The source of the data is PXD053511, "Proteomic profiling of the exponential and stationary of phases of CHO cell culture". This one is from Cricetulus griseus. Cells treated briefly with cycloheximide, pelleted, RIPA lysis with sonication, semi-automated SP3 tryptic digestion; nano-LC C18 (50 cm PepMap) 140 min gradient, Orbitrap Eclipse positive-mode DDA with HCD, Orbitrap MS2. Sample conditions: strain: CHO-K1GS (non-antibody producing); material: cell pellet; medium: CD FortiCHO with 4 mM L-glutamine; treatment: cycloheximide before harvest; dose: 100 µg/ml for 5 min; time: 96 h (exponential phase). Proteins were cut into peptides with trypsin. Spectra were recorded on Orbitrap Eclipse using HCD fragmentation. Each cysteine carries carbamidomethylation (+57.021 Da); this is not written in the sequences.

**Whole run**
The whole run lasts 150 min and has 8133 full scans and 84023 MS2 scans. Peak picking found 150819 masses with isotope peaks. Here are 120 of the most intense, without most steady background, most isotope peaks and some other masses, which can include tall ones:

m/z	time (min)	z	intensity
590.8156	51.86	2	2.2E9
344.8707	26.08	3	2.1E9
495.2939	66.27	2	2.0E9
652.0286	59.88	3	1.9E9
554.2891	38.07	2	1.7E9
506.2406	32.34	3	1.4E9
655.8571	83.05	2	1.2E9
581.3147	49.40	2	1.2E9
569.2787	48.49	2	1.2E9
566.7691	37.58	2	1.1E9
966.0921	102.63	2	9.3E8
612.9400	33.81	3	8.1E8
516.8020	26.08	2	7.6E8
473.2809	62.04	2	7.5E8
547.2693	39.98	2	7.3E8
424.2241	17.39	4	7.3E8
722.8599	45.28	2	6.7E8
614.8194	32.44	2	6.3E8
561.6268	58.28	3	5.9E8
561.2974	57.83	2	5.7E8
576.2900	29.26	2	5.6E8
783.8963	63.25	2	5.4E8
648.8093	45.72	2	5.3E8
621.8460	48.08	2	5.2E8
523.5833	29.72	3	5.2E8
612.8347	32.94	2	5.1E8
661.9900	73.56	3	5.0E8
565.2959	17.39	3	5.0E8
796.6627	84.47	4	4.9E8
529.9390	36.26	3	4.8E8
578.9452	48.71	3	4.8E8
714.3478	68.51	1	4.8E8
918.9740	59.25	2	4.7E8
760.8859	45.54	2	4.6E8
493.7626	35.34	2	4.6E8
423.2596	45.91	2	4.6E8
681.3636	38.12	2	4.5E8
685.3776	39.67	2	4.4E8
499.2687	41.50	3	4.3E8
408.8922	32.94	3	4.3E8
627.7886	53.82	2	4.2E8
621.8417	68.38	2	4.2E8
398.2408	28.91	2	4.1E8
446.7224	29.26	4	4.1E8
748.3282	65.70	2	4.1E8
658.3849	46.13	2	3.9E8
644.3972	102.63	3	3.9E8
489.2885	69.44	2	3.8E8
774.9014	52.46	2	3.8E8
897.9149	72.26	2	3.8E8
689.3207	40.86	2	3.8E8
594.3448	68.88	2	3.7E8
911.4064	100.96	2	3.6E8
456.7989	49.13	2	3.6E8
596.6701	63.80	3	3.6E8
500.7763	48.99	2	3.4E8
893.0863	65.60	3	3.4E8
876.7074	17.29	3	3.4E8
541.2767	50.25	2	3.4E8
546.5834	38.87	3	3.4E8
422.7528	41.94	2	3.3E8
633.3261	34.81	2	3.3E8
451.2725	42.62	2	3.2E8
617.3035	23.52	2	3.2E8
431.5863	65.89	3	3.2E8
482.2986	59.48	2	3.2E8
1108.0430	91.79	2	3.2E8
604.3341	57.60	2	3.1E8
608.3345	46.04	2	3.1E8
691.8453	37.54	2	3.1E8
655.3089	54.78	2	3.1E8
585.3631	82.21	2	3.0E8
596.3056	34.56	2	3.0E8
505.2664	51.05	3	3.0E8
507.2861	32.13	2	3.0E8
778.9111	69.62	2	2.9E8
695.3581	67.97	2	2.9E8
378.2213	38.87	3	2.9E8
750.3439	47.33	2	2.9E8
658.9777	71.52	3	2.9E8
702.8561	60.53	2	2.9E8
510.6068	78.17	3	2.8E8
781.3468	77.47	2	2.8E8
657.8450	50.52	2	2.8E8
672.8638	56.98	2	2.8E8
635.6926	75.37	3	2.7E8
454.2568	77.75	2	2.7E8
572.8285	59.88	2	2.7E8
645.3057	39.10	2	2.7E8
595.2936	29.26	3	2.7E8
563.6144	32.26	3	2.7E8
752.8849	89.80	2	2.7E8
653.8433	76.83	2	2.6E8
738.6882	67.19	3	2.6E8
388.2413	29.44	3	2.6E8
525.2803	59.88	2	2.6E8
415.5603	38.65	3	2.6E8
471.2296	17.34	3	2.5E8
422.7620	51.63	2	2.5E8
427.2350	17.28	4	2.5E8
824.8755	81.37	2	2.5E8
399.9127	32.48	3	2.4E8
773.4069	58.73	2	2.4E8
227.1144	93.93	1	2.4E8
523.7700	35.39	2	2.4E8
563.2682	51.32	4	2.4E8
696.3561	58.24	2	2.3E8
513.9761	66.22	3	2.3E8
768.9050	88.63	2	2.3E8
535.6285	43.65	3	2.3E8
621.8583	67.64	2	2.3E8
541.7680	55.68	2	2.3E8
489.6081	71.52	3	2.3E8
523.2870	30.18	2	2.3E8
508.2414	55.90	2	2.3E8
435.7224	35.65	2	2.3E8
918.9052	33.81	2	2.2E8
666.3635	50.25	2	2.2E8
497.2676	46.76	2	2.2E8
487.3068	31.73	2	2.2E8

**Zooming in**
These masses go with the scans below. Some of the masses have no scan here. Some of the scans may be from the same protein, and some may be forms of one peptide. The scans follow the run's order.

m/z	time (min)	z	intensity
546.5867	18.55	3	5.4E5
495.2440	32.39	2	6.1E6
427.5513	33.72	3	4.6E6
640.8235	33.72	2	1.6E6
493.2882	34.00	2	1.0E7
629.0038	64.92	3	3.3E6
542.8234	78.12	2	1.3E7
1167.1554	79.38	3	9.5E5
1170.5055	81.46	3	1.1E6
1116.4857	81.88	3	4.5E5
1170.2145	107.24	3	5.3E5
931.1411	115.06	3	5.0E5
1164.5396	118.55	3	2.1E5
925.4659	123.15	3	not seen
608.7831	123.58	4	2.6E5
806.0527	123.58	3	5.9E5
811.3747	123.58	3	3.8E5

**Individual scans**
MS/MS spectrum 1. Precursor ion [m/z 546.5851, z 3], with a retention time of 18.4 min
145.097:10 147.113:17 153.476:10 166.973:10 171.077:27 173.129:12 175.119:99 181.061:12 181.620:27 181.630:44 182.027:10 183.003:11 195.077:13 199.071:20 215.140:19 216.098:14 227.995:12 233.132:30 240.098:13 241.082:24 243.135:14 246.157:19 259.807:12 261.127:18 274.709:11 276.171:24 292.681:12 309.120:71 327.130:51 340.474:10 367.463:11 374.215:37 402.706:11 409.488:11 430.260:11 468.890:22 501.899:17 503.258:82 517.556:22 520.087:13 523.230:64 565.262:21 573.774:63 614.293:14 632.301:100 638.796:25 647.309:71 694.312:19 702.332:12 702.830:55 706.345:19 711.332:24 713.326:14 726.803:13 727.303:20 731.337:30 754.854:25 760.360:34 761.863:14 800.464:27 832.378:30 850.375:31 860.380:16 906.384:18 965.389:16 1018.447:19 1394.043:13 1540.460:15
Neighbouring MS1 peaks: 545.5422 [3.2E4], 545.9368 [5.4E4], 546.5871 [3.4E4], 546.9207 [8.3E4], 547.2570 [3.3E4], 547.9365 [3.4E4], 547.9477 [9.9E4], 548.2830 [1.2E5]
Annotated peaks:
175.12 y1
199.07 b2-H2O
216.10 internal SQ
246.16 y2
276.17 internal FK
327.13 b3-H2O
374.22 y3
503.26 y4
565.26 y9-NH3(2+)
573.77 y9(2+)
614.29 y5-H2O
632.30 y5
638.80 y10-NH3(2+)
647.31 y10(2+)
702.33 y11-H2O(2+)
702.83 y11-NH3(2+)
711.33 y11(2+)
731.34 b6-H2O
754.85 y12(2+)
760.36 y6
860.38 b7-H2O
1018.45 y8
Putative peptide: ESQFKEEQEEQAR
P(correct): 99%

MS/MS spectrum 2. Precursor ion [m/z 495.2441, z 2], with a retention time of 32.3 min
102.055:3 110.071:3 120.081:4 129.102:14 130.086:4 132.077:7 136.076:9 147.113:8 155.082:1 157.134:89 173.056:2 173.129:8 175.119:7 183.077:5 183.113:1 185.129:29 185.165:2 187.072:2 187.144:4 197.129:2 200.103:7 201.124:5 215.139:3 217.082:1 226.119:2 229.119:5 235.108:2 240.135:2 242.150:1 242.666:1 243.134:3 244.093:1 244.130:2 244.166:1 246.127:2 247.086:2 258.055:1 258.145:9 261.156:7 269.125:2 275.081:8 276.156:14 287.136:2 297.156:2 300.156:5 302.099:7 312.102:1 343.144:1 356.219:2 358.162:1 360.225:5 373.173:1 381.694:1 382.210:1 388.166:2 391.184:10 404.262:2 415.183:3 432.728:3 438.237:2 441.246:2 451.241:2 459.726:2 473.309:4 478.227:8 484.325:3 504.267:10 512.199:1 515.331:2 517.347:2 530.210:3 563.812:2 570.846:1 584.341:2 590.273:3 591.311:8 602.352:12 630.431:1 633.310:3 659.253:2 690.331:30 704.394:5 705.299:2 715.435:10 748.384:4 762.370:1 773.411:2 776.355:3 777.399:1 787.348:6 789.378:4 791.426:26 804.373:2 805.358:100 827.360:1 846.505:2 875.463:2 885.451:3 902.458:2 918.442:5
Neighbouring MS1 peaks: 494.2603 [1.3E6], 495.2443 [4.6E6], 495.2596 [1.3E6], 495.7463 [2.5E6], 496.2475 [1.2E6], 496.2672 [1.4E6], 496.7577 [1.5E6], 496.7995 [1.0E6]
Annotated peaks:
102.06 imm E
129.10 y1-H2O
130.09 y1-NH3
147.11 y1
157.13 a2
173.06 internal DG
185.13 b2
187.07 internal GE
201.12 internal LD-CO
215.14 internal EL-CO
229.12 internal LD
243.13 internal EL
258.15 y2-H2O
276.16 y2
300.16 b3
302.10 internal DGE
358.16 internal ELD
373.17 y3-H2O
391.18 y3
415.18 internal LDGE
459.73 y8(2+)
504.27 y4
633.31 y5
690.33 y6
787.35 y7-H2O
805.36 y7
918.44 y8
Putative peptide: ALDGELDEK
P(correct): 99%

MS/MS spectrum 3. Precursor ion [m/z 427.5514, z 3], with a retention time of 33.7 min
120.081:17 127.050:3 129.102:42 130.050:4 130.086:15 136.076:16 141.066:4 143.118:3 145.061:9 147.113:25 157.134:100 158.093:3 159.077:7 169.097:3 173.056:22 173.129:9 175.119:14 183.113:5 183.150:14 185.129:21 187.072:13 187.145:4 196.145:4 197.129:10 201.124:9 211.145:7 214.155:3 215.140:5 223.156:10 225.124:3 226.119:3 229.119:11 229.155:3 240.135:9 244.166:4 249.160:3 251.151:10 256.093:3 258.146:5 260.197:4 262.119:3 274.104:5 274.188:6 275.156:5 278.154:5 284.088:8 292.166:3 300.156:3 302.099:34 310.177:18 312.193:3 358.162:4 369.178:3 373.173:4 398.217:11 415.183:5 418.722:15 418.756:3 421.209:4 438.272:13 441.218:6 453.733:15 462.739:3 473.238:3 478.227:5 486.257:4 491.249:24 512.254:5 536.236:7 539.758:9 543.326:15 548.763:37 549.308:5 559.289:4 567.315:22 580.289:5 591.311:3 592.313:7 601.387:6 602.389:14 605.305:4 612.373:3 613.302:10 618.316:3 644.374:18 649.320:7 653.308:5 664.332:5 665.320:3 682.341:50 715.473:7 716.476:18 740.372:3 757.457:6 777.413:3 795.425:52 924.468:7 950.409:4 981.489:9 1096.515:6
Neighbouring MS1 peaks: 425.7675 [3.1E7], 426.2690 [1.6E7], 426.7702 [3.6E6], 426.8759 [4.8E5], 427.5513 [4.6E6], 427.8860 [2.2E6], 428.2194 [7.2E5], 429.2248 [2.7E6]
Relative to scan 2, the neutral mass is about 291.16 Da heavier. Recurring here: that scan's b2, b3 and y1. Shifted by that mass: that scan's y2 to 567.32 (y4 here), y3 to 682.34 (y5 here), y4 to 795.43 (y6 here), y5 to 924.47 (y7 here), y6 to 981.49 (y8 here).
Annotated peaks:
129.10 y1-H2O
130.09 y1-NH3
136.08 imm Y
145.06 internal DG-CO
147.11 y1
157.13 a2
159.08 internal GE-CO
173.06 internal DG
185.13 b2
187.07 internal GE
201.12 internal LD-CO
229.12 internal LD
240.14 internal EK-H2O
258.15 internal EK
275.16 y4-H2O(2+)
284.09 internal DGE-H2O
292.17 y2-H2O
300.16 b3
302.10 internal DGE
310.18 y2
358.16 internal ELD
373.17 internal DEK
398.22 y6(2+)
415.18 internal LDGE
421.21 internal EKY
438.27 y3
453.73 y7-H2O(2+)
462.74 y7(2+)
486.26 internal LDEK
491.25 y8(2+)
536.24 internal DEKY
539.76 y9-H2O(2+)
548.76 y9(2+)
549.31 y4-H2O
567.32 y4
605.31 y10(2+)
664.33 y5-H2O
665.32 y5-NH3
682.34 y5
777.41 y6-H2O
795.43 y6
924.47 y7
981.49 y8
1096.52 y9
Putative peptide: ALDGELDEKYK
P(correct): 99%

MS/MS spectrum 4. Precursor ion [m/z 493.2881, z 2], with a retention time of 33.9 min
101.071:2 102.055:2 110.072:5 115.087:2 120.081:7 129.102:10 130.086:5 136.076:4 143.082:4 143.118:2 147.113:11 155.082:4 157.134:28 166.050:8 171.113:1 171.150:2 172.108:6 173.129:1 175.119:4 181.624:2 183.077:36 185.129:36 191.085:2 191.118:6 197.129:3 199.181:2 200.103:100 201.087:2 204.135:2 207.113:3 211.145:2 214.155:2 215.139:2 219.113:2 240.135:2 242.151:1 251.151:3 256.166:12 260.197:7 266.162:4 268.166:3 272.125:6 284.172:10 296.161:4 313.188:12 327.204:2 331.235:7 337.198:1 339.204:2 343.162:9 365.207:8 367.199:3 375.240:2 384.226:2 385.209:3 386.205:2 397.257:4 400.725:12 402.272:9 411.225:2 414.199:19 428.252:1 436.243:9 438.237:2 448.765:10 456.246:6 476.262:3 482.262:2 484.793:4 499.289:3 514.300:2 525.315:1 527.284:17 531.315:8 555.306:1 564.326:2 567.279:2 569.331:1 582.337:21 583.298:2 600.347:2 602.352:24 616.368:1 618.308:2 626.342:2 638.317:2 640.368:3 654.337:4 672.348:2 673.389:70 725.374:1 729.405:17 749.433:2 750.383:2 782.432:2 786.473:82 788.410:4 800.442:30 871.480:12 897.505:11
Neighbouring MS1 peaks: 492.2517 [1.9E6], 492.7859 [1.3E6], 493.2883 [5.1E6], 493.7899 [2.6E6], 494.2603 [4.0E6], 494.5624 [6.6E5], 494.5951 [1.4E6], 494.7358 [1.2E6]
Annotated peaks:
101.07 imm Q
102.06 imm E
115.09 internal AA-CO
129.10 y1-H2O
130.09 y1-NH3
143.08 internal AA
147.11 y1
172.11 a2
183.08 b2-NH3
200.10 b2
201.09 internal AE
214.16 internal QI-CO
242.15 internal QI
260.20 y2
266.16 y5(2+)
272.13 internal AAE
296.16 b3-NH3
313.19 b3
331.24 y3
337.20 y7(2+)
343.16 internal AAEA
367.20 b4-NH3
384.23 b4
385.21 internal IAAE
402.27 y4
438.24 b5-NH3
448.77 y9-H2O(2+)
531.32 y5
567.28 b6-NH3
602.35 y6
638.32 b7-NH3
673.39 y7
786.47 y8
897.51 y9-NH3
Putative peptide: AQIAAEAAIK
P(correct): 99%
Probably co-isolated: LAAFGQLHK/2 at m/z 492.79, with b2 185.13, b3 256.17, y2 284.17, y3 397.26, y4 525.32, y5 582.34, y6 729.41, y7 800.44, y8 871.48

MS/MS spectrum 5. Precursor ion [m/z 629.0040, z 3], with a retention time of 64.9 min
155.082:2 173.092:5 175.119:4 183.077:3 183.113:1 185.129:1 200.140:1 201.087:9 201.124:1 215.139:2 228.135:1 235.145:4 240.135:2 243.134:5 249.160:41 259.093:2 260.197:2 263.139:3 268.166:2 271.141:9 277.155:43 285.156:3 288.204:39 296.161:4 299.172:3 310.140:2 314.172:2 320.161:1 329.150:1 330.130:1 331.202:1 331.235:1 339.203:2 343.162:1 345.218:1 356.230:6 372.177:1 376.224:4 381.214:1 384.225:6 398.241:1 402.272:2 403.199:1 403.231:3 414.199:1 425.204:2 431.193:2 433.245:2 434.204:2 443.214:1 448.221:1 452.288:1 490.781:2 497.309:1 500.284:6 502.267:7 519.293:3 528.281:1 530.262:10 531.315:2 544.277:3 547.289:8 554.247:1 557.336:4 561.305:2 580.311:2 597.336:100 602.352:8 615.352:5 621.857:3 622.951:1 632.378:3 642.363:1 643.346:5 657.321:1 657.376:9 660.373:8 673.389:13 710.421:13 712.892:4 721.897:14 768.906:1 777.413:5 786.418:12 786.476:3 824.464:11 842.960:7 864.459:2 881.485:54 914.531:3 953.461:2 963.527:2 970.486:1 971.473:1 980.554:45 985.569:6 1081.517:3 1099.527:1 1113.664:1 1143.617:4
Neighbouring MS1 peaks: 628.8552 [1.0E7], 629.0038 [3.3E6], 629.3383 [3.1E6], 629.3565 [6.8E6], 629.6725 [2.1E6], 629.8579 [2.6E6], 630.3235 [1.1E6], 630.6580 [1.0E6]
Relative to scan 4, the neutral mass is about 899.43 Da heavier. Recurring here: that scan's y2, y3, y4, y5, y6, y7 and y8. Shifted by that mass: scan 4's b2 to 1099.53 (b10 here).
Annotated peaks:
173.09 a2
183.08 b2-H2O
201.09 b2
260.20 y2
296.16 b3-H2O
314.17 b3
330.13 internal EEA
331.24 y3
343.16 internal AAEA
372.18 internal LEE
384.23 internal AQIA
402.27 y4
425.20 b4-H2O
443.21 b4
531.32 y5
554.25 b5-H2O
557.34 y11(2+)
602.35 y6
621.86 y12(2+)
657.38 y13(2+)
673.39 y7
712.89 y14-H2O(2+)
721.90 y14(2+)
777.41 y15-H2O(2+)
786.42 y15(2+)
786.48 y8
842.96 y16(2+)
914.53 y9
953.46 b9-H2O
971.47 b9
985.57 y10
1081.52 b10-H2O
1099.53 b10
1113.66 y11
Putative peptide: EALEEAEKAQIAAEAAIK
P(correct): 99%
Probably co-isolated: IYVGNLPPDIR/2 at m/z 628.86, with y1 175.12, b2 277.16, y2 288.20, b3 376.22, y3 403.23, b4 433.25, y4 500.28, b5 547.29, y5 597.34, b6 660.37, y6 710.42, y7 824.46, y8 881.49, y9 980.55, y10 1143.62

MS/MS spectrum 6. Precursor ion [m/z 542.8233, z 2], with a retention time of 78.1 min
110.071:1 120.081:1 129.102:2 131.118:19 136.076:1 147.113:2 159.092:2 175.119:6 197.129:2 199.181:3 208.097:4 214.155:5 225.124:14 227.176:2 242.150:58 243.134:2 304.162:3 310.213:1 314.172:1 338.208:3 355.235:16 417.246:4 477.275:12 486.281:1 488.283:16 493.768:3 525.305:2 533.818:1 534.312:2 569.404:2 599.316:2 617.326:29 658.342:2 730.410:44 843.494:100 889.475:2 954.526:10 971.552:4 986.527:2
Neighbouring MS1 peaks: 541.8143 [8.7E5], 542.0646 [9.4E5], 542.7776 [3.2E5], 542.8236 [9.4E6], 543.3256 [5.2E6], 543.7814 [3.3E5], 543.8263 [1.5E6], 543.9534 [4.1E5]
Annotated peaks:
175.12 y1
199.18 internal LL-CO
214.16 a2
225.12 b2-NH3
227.18 internal LL
242.15 b2
243.13 internal LE
304.16 y2
314.17 internal LEA
338.21 b3-NH3
355.24 b3
417.25 y3
477.28 y8-H2O(2+)
486.28 y8(2+)
488.28 y4
533.82 prec-H2O(2+)
534.31 prec-NH3(2+)
599.32 y5-H2O
617.33 y5
730.41 y6
843.49 y7
954.53 y8-NH3
971.55 y8
Putative peptide: LQLLEALER
P(correct): 99%

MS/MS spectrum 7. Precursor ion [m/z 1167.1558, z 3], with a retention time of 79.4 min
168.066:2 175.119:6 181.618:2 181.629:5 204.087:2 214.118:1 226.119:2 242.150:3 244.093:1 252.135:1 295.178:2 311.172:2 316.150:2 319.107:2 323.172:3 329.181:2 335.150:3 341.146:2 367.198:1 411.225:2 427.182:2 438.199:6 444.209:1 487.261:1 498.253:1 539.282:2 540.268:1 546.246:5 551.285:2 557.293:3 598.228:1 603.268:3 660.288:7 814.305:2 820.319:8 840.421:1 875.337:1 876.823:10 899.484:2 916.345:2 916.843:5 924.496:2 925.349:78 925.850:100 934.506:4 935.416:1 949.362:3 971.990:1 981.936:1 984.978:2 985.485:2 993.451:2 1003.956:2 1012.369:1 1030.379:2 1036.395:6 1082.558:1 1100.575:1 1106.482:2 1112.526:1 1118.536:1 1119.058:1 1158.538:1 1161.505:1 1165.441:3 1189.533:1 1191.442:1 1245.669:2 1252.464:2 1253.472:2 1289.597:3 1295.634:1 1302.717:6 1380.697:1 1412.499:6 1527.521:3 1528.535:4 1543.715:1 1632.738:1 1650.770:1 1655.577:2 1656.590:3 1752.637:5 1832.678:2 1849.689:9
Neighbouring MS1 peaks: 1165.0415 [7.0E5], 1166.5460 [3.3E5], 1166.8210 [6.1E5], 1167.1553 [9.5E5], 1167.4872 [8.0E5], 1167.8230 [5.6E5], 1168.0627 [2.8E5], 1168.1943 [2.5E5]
Annotated peaks:
175.12 y1
214.12 internal AAA
226.12 internal PGA
242.15 b2
244.09 internal GAD
252.14 internal PPG
311.17 b3-H2O
316.15 internal SLD
319.11 internal TCG
323.17 internal PPGA
329.18 b3
335.15 y2
341.15 internal PGAD
438.20 internal PPGAD
444.21 internal QSLD
539.28 b5-H2O
540.27 b5-NH3
546.25 y4
557.29 b5
598.23 internal PPGADC
603.27 y5
660.29 y6
820.32 y7
876.82 y16(2+)
899.48 b9
916.35 y17-H2O(2+)
916.84 y17-NH3(2+)
925.35 y17(2+)
925.85 y17(2+) isotope
949.36 y8
1036.40 y9
1165.44 y10
1191.44 y22-H2O(2+)
1252.46 y11
1253.47 y11 isotope
1412.50 y12
1527.52 y13
1528.54 y13 isotope
1632.74 b16-NH3
1655.58 y15
1656.59 y15 isotope
1752.64 y16
1832.68 y17-NH3
1849.69 y17
Putative peptide: LQSLDLSAAAEMTCGTPPGADCSESECGGPNCR picked at isotope +1
P(correct): 98%

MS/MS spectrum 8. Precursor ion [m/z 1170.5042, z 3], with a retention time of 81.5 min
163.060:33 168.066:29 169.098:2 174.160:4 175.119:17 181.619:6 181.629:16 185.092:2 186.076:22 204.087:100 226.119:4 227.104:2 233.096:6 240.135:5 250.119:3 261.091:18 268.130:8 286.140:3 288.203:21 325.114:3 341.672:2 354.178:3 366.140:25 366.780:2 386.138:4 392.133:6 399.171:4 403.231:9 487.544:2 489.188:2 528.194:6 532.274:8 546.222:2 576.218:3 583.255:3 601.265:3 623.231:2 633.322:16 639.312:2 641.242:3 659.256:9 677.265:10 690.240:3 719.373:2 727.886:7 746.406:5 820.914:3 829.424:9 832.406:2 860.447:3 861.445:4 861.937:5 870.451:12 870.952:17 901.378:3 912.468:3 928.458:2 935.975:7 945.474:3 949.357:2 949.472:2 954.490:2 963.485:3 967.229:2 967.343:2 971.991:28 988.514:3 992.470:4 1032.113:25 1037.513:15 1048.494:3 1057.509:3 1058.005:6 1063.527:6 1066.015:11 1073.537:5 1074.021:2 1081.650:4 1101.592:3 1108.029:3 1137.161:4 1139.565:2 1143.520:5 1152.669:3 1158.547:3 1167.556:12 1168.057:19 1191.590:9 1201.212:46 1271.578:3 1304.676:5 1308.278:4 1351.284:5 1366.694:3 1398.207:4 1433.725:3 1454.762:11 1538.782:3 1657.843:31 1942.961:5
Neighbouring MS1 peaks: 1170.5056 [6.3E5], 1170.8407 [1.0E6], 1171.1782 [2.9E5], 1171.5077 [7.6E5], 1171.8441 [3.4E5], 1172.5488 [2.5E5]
Annotated peaks:
168.07 ox HexNAc-2H2O
175.12 y1
185.09 internal PS
186.08 ox HexNAc-H2O
204.09 ox HexNAc
226.12 internal PQ
233.10 a2
261.09 b2
268.13 internal PST-H2O
286.14 internal PST
288.20 y2
354.18 internal PQQ
366.14 ox HexHexNAc
392.13 b3
403.23 y3
489.19 b4
528.19 ox Hex2HexNAc
532.27 y4
576.22 b5
633.32 y5
639.31 internal PSTPQQ
659.26 b6-H2O
677.27 b6
719.37 y12-NH3(2+)
727.89 y12(2+)
746.41 y6
860.45 y7
861.45 y15-H2O(2+)
861.94 y15-NH3(2+)
870.45 y15(2+)
870.95 y15(2+) isotope
935.98 y16(2+)
988.51 y8
1066.02 Y0(2+)
1101.59 y9
1143.52 b10
1167.56 Y1(2+)
1168.06 Y1(2+) isotope
1271.58 b11
1454.76 y12
1538.78 y13-NH3
Putative peptide: MEMPSTPQQLQN(+1378.48)LTEDIR
P(correct): 90%

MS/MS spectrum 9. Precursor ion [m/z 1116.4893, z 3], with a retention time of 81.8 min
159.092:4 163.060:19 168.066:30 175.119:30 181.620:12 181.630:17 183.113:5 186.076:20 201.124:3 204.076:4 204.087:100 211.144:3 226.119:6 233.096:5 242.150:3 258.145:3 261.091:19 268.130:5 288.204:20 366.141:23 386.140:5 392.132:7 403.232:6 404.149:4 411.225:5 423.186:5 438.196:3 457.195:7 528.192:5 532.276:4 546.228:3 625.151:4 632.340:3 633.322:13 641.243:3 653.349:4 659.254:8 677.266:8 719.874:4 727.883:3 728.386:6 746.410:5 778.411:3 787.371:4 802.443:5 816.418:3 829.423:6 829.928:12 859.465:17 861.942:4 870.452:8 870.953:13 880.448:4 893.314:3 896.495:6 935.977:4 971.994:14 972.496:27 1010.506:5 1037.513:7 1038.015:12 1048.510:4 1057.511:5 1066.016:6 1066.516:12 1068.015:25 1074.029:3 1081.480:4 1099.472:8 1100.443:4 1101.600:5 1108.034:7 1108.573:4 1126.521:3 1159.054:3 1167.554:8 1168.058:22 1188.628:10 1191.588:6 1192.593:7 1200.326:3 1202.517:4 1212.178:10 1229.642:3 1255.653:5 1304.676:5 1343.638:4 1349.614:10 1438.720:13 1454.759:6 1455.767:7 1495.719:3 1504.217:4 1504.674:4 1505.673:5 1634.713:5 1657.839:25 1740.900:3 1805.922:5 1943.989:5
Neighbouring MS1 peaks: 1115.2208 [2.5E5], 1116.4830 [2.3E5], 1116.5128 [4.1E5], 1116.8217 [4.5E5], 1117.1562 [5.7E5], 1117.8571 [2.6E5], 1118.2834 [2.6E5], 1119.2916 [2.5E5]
Annotated peaks:
168.07 ox HexNAc-2H2O
175.12 y1
186.08 ox HexNAc-H2O
204.09 ox HexNAc
226.12 internal PQ
233.10 a2
242.15 internal QL
261.09 b2
288.20 y2
366.14 ox HexHexNAc
392.13 b3
403.23 y3
528.19 ox Hex2HexNAc
532.28 y4
633.32 y5
659.25 b6-H2O
677.27 b6
727.88 y12(2+)
728.39 y6-H2O
746.41 y6
778.41 y13(2+)
861.94 y15-NH3(2+)
870.45 y15(2+)
870.95 y15(2+) isotope
935.98 y16(2+)
1066.02 Y0(2+)
1066.52 Y0(2+) isotope
1101.60 y9
1167.55 Y1(2+)
1229.64 y10
1454.76 y12
1455.77 y12 isotope
Putative peptide: MEMPSTPQQLQN(+1216.42)LTEDIR
P(correct): 90%

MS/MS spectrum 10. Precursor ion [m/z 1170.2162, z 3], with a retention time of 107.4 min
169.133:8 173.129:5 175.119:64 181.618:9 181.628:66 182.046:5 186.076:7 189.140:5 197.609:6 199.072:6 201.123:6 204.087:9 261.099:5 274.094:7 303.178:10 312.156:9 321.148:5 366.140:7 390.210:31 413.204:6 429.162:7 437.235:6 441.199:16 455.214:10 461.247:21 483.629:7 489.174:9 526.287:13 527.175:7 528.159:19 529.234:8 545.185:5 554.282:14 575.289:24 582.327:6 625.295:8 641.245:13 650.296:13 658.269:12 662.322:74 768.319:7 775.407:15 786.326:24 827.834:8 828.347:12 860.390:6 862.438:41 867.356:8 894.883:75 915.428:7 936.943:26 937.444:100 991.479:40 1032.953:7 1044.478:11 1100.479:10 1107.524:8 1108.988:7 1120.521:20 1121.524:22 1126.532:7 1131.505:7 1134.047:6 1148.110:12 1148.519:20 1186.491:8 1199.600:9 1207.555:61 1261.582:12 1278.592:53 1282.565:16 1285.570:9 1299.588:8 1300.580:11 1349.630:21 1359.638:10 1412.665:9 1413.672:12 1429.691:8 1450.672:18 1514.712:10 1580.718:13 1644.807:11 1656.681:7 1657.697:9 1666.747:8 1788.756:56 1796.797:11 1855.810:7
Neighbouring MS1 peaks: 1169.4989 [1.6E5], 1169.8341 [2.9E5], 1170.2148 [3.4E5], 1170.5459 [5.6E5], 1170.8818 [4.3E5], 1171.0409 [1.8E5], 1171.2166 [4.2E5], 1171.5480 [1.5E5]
Annotated peaks:
173.13 internal SI-CO
175.12 y1
201.12 internal SI
303.18 y2
390.21 y3
461.25 y4
527.18 b5-H2O
528.16 b5-NH3
545.19 b5
575.29 y5
641.25 b6-NH3
658.27 b6
662.32 y6
768.32 b7-H2O
775.41 y7
786.33 b7
862.44 y8
991.48 y9
1120.52 y10
1121.52 y10 isotope
1186.49 b11
1207.56 y11
1278.59 y12
1282.57 b12-NH3
1299.59 b12
1300.58 b12 isotope
1349.63 y13
1412.67 b13
1413.67 b13 isotope
1450.67 y14
1666.75 y16
Putative peptide: QADDDIQGTQNLLTSIESETAASEESLSNASQR
P(correct): 99%

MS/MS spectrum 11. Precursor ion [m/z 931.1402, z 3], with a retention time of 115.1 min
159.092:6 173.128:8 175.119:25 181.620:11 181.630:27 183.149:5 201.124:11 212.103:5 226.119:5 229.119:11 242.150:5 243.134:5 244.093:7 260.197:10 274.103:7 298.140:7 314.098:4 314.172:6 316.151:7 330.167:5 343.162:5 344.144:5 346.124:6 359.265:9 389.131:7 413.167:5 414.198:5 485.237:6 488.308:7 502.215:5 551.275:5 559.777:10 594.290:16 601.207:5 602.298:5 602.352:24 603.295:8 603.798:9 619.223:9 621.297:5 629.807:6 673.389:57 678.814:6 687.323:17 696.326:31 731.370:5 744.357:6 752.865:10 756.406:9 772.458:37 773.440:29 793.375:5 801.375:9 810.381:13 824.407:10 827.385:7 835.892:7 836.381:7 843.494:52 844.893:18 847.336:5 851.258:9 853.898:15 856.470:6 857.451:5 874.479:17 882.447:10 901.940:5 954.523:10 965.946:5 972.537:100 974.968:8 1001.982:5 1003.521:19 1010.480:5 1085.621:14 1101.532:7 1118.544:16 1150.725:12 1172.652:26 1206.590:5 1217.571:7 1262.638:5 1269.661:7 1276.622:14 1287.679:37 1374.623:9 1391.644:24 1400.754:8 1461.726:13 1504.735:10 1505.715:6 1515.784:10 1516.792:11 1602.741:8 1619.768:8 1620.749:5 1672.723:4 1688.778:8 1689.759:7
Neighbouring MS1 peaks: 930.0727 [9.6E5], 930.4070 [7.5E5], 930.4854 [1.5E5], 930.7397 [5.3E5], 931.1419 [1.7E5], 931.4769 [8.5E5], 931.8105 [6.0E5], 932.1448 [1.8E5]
Annotated peaks:
173.13 internal SI-CO
201.12 internal SI
229.12 internal DL
242.15 b2
243.13 internal IE
244.09 internal NE
260.20 y2
274.10 internal DSA
298.14 internal LDS-H2O
314.17 internal IEA
316.15 internal LDS
330.17 internal SIE
343.16 internal NEV
344.14 internal DLD
346.12 internal TED
359.27 y3
389.13 internal DSAD
414.20 internal VANE
488.31 y4
559.78 b9(2+)
594.29 b10-H2O(2+)
602.35 y5
603.30 b10(2+)
603.80 b10(2+) isotope
629.81 b11-H2O(2+)
673.39 y6
687.32 b12-H2O(2+)
696.33 b12(2+)
744.36 b13-NH3(2+)
752.87 b13(2+)
756.41 b6-NH3
772.46 y7
801.38 b14-H2O(2+)
810.38 b14(2+)
843.49 y8
844.89 b15-H2O(2+)
853.90 b15(2+)
856.47 b7-H2O
857.45 b7-NH3
874.48 b7
954.52 y9-H2O
972.54 y9
974.97 b17(2+)
1003.52 b8
1010.48 b18(2+)
1085.62 y10
1101.53 b9-NH3
1118.54 b9
1172.65 y11
1269.66 y12-H2O
1276.62 b11
1287.68 y12
1374.62 b12-NH3
1391.64 b12
1400.75 y13
1504.74 b13
1515.78 y14
1516.79 y14 isotope
1602.74 b14-NH3
1619.77 b14
1688.78 b15-H2O
1689.76 b15-NH3
Putative peptide: QIRDFLTEDSADLDSIEAVANEVLK
P(correct): 99%

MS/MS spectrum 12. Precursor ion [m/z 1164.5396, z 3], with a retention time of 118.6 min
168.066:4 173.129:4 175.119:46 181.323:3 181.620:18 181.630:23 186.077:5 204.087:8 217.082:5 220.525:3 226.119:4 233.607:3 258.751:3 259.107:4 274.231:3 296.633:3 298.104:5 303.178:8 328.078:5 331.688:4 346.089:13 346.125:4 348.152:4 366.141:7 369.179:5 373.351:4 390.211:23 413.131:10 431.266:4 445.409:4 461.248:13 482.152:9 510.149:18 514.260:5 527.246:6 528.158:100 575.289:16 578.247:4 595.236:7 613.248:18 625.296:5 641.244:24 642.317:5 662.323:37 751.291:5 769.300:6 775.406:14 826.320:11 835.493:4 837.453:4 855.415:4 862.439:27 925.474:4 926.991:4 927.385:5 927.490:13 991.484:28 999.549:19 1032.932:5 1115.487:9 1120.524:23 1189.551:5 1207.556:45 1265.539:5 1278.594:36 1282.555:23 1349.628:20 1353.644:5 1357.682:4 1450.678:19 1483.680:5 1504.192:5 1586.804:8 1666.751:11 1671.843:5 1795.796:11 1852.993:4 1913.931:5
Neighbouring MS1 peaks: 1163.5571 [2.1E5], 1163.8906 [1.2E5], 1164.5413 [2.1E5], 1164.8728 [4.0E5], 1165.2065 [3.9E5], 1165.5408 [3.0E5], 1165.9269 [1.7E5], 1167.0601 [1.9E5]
Against scan 10, the neutral mass is about 17.03 Da lighter. Recurring here: that scan's y8, y9, y10, y11, y12, y13, y14 and y16. Moved by the same mass: that scan's b5 to 528.16, b6 to 641.24, b7 to 769.30, b12 to 1282.56.
Annotated peaks:
175.12 y1
217.08 internal ES
298.10 b3
303.18 y2
346.09 internal DDD
346.13 internal ESE
390.21 y3
413.13 b4
461.25 y4
510.15 b5-H2O
528.16 b5
575.29 y5
613.25 a6
641.24 b6
662.32 y6
751.29 b7-H2O
769.30 b7
775.41 y7
826.32 b8
862.44 y8
991.48 y9
1120.52 y10
1189.55 y11-H2O
1207.56 y11
1265.54 b12-NH3
1278.59 y12
1282.56 b12
1349.63 y13
1353.64 y26-NH3(2+)
1450.68 y14
1666.75 y16
1795.80 y17
Putative peptide: (-17.03)-QADDDIQGTQNLLTSIESETAASEESLSNASQR
P(correct): 99%

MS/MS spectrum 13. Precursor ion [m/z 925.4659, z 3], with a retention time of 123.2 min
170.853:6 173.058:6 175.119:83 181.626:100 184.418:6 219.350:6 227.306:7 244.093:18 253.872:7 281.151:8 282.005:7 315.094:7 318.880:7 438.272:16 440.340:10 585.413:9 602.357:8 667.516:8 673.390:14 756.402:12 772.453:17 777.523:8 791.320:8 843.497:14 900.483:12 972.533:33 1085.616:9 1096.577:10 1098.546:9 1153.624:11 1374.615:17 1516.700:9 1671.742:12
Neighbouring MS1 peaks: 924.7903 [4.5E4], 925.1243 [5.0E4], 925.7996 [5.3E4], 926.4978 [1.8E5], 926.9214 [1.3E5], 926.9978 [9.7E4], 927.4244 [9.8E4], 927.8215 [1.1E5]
Against scan 11, this peptide measures about 17.02 Da lighter. Recurring here: that scan's y5, y6, y7, y8, y9 and y10. Moved by the same mass: that scan's b12 to 1374.62.
Annotated peaks:
602.36 y5
673.39 y6
756.40 b6
772.45 y7
843.50 y8
972.53 y9
1085.62 y10
1374.62 b12
1671.74 b15-H2O
Putative peptide: (-17.03)-QIRDFLTEDSADLDSIEAVANEVLK
P(correct): 90%

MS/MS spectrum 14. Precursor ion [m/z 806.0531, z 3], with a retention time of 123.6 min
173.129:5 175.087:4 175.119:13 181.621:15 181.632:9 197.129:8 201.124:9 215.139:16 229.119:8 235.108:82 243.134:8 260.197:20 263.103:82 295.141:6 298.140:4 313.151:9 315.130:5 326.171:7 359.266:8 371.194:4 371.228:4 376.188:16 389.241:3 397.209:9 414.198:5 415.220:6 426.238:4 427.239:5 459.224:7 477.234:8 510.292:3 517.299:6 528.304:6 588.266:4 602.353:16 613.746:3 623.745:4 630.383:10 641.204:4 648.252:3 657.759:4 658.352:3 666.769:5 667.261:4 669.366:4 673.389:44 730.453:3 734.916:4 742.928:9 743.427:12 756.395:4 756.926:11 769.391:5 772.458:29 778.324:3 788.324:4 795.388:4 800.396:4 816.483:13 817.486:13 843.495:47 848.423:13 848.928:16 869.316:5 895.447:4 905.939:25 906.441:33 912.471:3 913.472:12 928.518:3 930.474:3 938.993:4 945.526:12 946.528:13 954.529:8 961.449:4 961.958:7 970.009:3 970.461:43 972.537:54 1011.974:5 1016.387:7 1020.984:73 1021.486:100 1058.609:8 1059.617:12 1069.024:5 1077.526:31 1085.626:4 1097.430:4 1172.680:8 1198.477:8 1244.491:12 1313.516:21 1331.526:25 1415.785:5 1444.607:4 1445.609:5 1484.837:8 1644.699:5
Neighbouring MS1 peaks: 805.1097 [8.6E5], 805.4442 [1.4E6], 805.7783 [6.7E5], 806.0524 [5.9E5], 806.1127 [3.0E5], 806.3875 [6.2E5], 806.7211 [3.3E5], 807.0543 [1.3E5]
Against scan 11, this peptide measures about 375.26 Da lighter. The peaks in common include that scan's y2, y3, y5, y6, y7, y8, y9 and y10. Shifted by that mass: that scan's b12 to 1016.39 (b9 here), b14 to 1244.49 (b11 here).
Annotated peaks:
173.13 internal SI-CO
197.13 internal LT-H2O
201.12 internal SI
215.14 internal LT
229.12 internal LD
235.11 a2
243.13 internal IE
260.20 y2
263.10 b2
315.13 internal ANE
359.27 y3
371.19 internal EAVA
376.19 b3
414.20 internal VANE
459.22 b4-H2O
477.23 b4
588.27 b5-H2O
602.35 y5
673.39 y6
769.39 y14(2+)
772.46 y7
843.50 y8
848.42 y16(2+)
848.93 y16(2+) isotope
905.94 y17(2+)
906.44 y17(2+) isotope
954.53 y9-H2O
961.45 y18-H2O(2+)
961.96 y18-H2O(2+) isotope
970.46 y18(2+)
972.54 y9
1011.97 y19-H2O(2+)
1016.39 b9
1020.98 y19(2+)
1021.49 y19(2+) isotope
1077.53 y20(2+)
1085.63 y10
1244.49 b11
1313.52 b12-H2O
1331.53 b12
1444.61 b13
1445.61 b13 isotope
1644.70 b15
Putative peptide: DFLTEDSADLDSIEAVANEVLK and a sodium ion in place of a proton (+21.982 Da), position not fixed by the fragments
P(correct): 90%

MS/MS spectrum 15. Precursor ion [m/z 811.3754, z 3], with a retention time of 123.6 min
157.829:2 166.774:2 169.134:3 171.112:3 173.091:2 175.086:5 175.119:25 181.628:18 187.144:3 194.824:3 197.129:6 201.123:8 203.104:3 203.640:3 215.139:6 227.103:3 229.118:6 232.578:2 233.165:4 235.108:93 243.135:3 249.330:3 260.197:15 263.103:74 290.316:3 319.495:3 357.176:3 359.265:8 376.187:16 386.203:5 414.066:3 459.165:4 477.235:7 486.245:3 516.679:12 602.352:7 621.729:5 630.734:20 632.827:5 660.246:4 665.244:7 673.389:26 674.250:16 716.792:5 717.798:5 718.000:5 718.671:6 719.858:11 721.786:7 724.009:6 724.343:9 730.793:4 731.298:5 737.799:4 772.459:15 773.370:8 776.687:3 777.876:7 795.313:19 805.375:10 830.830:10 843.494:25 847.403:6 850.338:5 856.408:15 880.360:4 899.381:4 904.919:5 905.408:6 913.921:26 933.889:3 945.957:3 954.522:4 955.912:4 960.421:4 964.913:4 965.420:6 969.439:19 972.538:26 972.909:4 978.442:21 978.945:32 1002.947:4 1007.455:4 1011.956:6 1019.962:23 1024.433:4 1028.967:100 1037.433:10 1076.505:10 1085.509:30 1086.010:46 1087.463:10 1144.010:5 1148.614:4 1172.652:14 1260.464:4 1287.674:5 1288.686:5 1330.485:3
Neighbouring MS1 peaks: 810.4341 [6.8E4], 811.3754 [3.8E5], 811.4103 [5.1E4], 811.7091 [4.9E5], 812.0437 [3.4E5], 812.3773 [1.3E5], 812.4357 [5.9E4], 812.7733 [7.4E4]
Compared with scan 14, this peptide measures about 15.97 Da heavier. The peaks in common include that scan's b4, y2, y3, y5, y6, y7, y8 and y9. Shifted by that mass, divided by the ion's charge: scan 14's b11 to 1260.46, y16(2+) to 856.41, y17(2+) to 913.92, y18(2+) to 978.44, y19(2+) to 1028.97.
Annotated peaks:
171.11 internal AV
187.14 internal LT-CO
197.13 internal LT-H2O
201.12 internal SI
215.14 internal LT
229.12 internal LD
235.11 a2
243.14 internal IE
260.20 y2
263.10 b2
359.27 y3
376.19 b3
477.24 b4
602.35 y5
673.39 y6
724.01 y20(3+)
724.34 y20(3+) isotope
772.46 y7
805.38 prec-H2O(3+)
843.49 y8
847.40 y16-H2O(2+)
856.41 y16(2+)
904.92 y17-H2O(2+)
905.41 y17-NH3(2+)
913.92 y17(2+)
954.52 y9-H2O
969.44 y18-H2O(2+)
972.54 y9
978.44 y18(2+)
978.95 y18(2+) isotope
1019.96 y19-H2O(2+)
1028.97 y19(2+)
1076.51 y20-H2O(2+)
1085.51 y20(2+)
1086.01 y20(2+) isotope
1172.65 y11
1260.46 b11
1287.67 y12
1288.69 y12 isotope
Putative peptide: DFLTEDSADLDSIEAVANEVLK plus a calcium ion in place of two protons (+37.947 Da), site not determined
P(correct): 90%

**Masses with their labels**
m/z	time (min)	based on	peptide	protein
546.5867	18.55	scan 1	ESQFKEEQEEQAR	Laminin subunit beta-1 (A0A061I094)
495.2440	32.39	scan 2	ALDGELDEK	Laminin subunit beta-1 (A0A061I094)
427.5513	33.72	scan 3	ALDGELDEKYK	Laminin subunit beta-1 (A0A061I094)
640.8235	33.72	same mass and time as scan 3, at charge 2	ALDGELDEKYK	Laminin subunit beta-1 (A0A061I094)
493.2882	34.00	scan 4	AQIAAEAAIK	Laminin subunit beta-1 (A0A061I094)
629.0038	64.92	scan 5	EALEEAEKAQIAAEAAIK	Laminin subunit beta-1 (A0A061I094)
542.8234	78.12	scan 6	LQLLEALER	Laminin subunit beta-1 (A0A061I094)
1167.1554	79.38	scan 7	LQSLDLSAAAEMTCGTPPGADCSESECGGPNCR picked at isotope +1	Laminin subunit beta-1 (A0A061I094)
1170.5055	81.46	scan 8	MEMPSTPQQLQN(+1378.48)LTEDIR	Laminin subunit beta-1 (A0A061I094)
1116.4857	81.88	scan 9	MEMPSTPQQLQN(+1216.42)LTEDIR	Laminin subunit beta-1 (A0A061I094)
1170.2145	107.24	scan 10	QADDDIQGTQNLLTSIESETAASEESLSNASQR	Laminin subunit beta-1 (A0A061I094)
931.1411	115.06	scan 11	QIRDFLTEDSADLDSIEAVANEVLK	Laminin subunit beta-1 (A0A061I094)
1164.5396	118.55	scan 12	(-17.03)-QADDDIQGTQNLLTSIESETAASEESLSNASQR	Laminin subunit beta-1 (A0A061I094)
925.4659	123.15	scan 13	(-17.03)-QIRDFLTEDSADLDSIEAVANEVLK	Laminin subunit beta-1 (A0A061I094)
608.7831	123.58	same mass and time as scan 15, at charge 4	DFLTEDSADLDSIEAVANEVLK with a calcium ion in place of two protons (+37.947 Da) (unlocalised)	Laminin subunit beta-1 (A0A061I094)
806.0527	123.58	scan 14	DFLTEDSADLDSIEAVANEVLK and a sodium ion in place of a proton (+21.982 Da), position not fixed by the fragments	Laminin subunit beta-1 (A0A061I094)
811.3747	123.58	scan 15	DFLTEDSADLDSIEAVANEVLK plus a calcium ion in place of two protons (+37.947 Da), site not determined	Laminin subunit beta-1 (A0A061I094)

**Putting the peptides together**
- Scans 1, 2, 3, 4, 5, 6, 7, 8, 9, 10, 11, 12, 13, 14 and 15: 11 peptides of Laminin subunit beta-1 (H671_5g13632, A0A061I094). These scans cover residues 1438-1450, 1459-1491, 1580-1622, 1671-1721, 1763-1773 and 1811-1819 of its 1860 residues.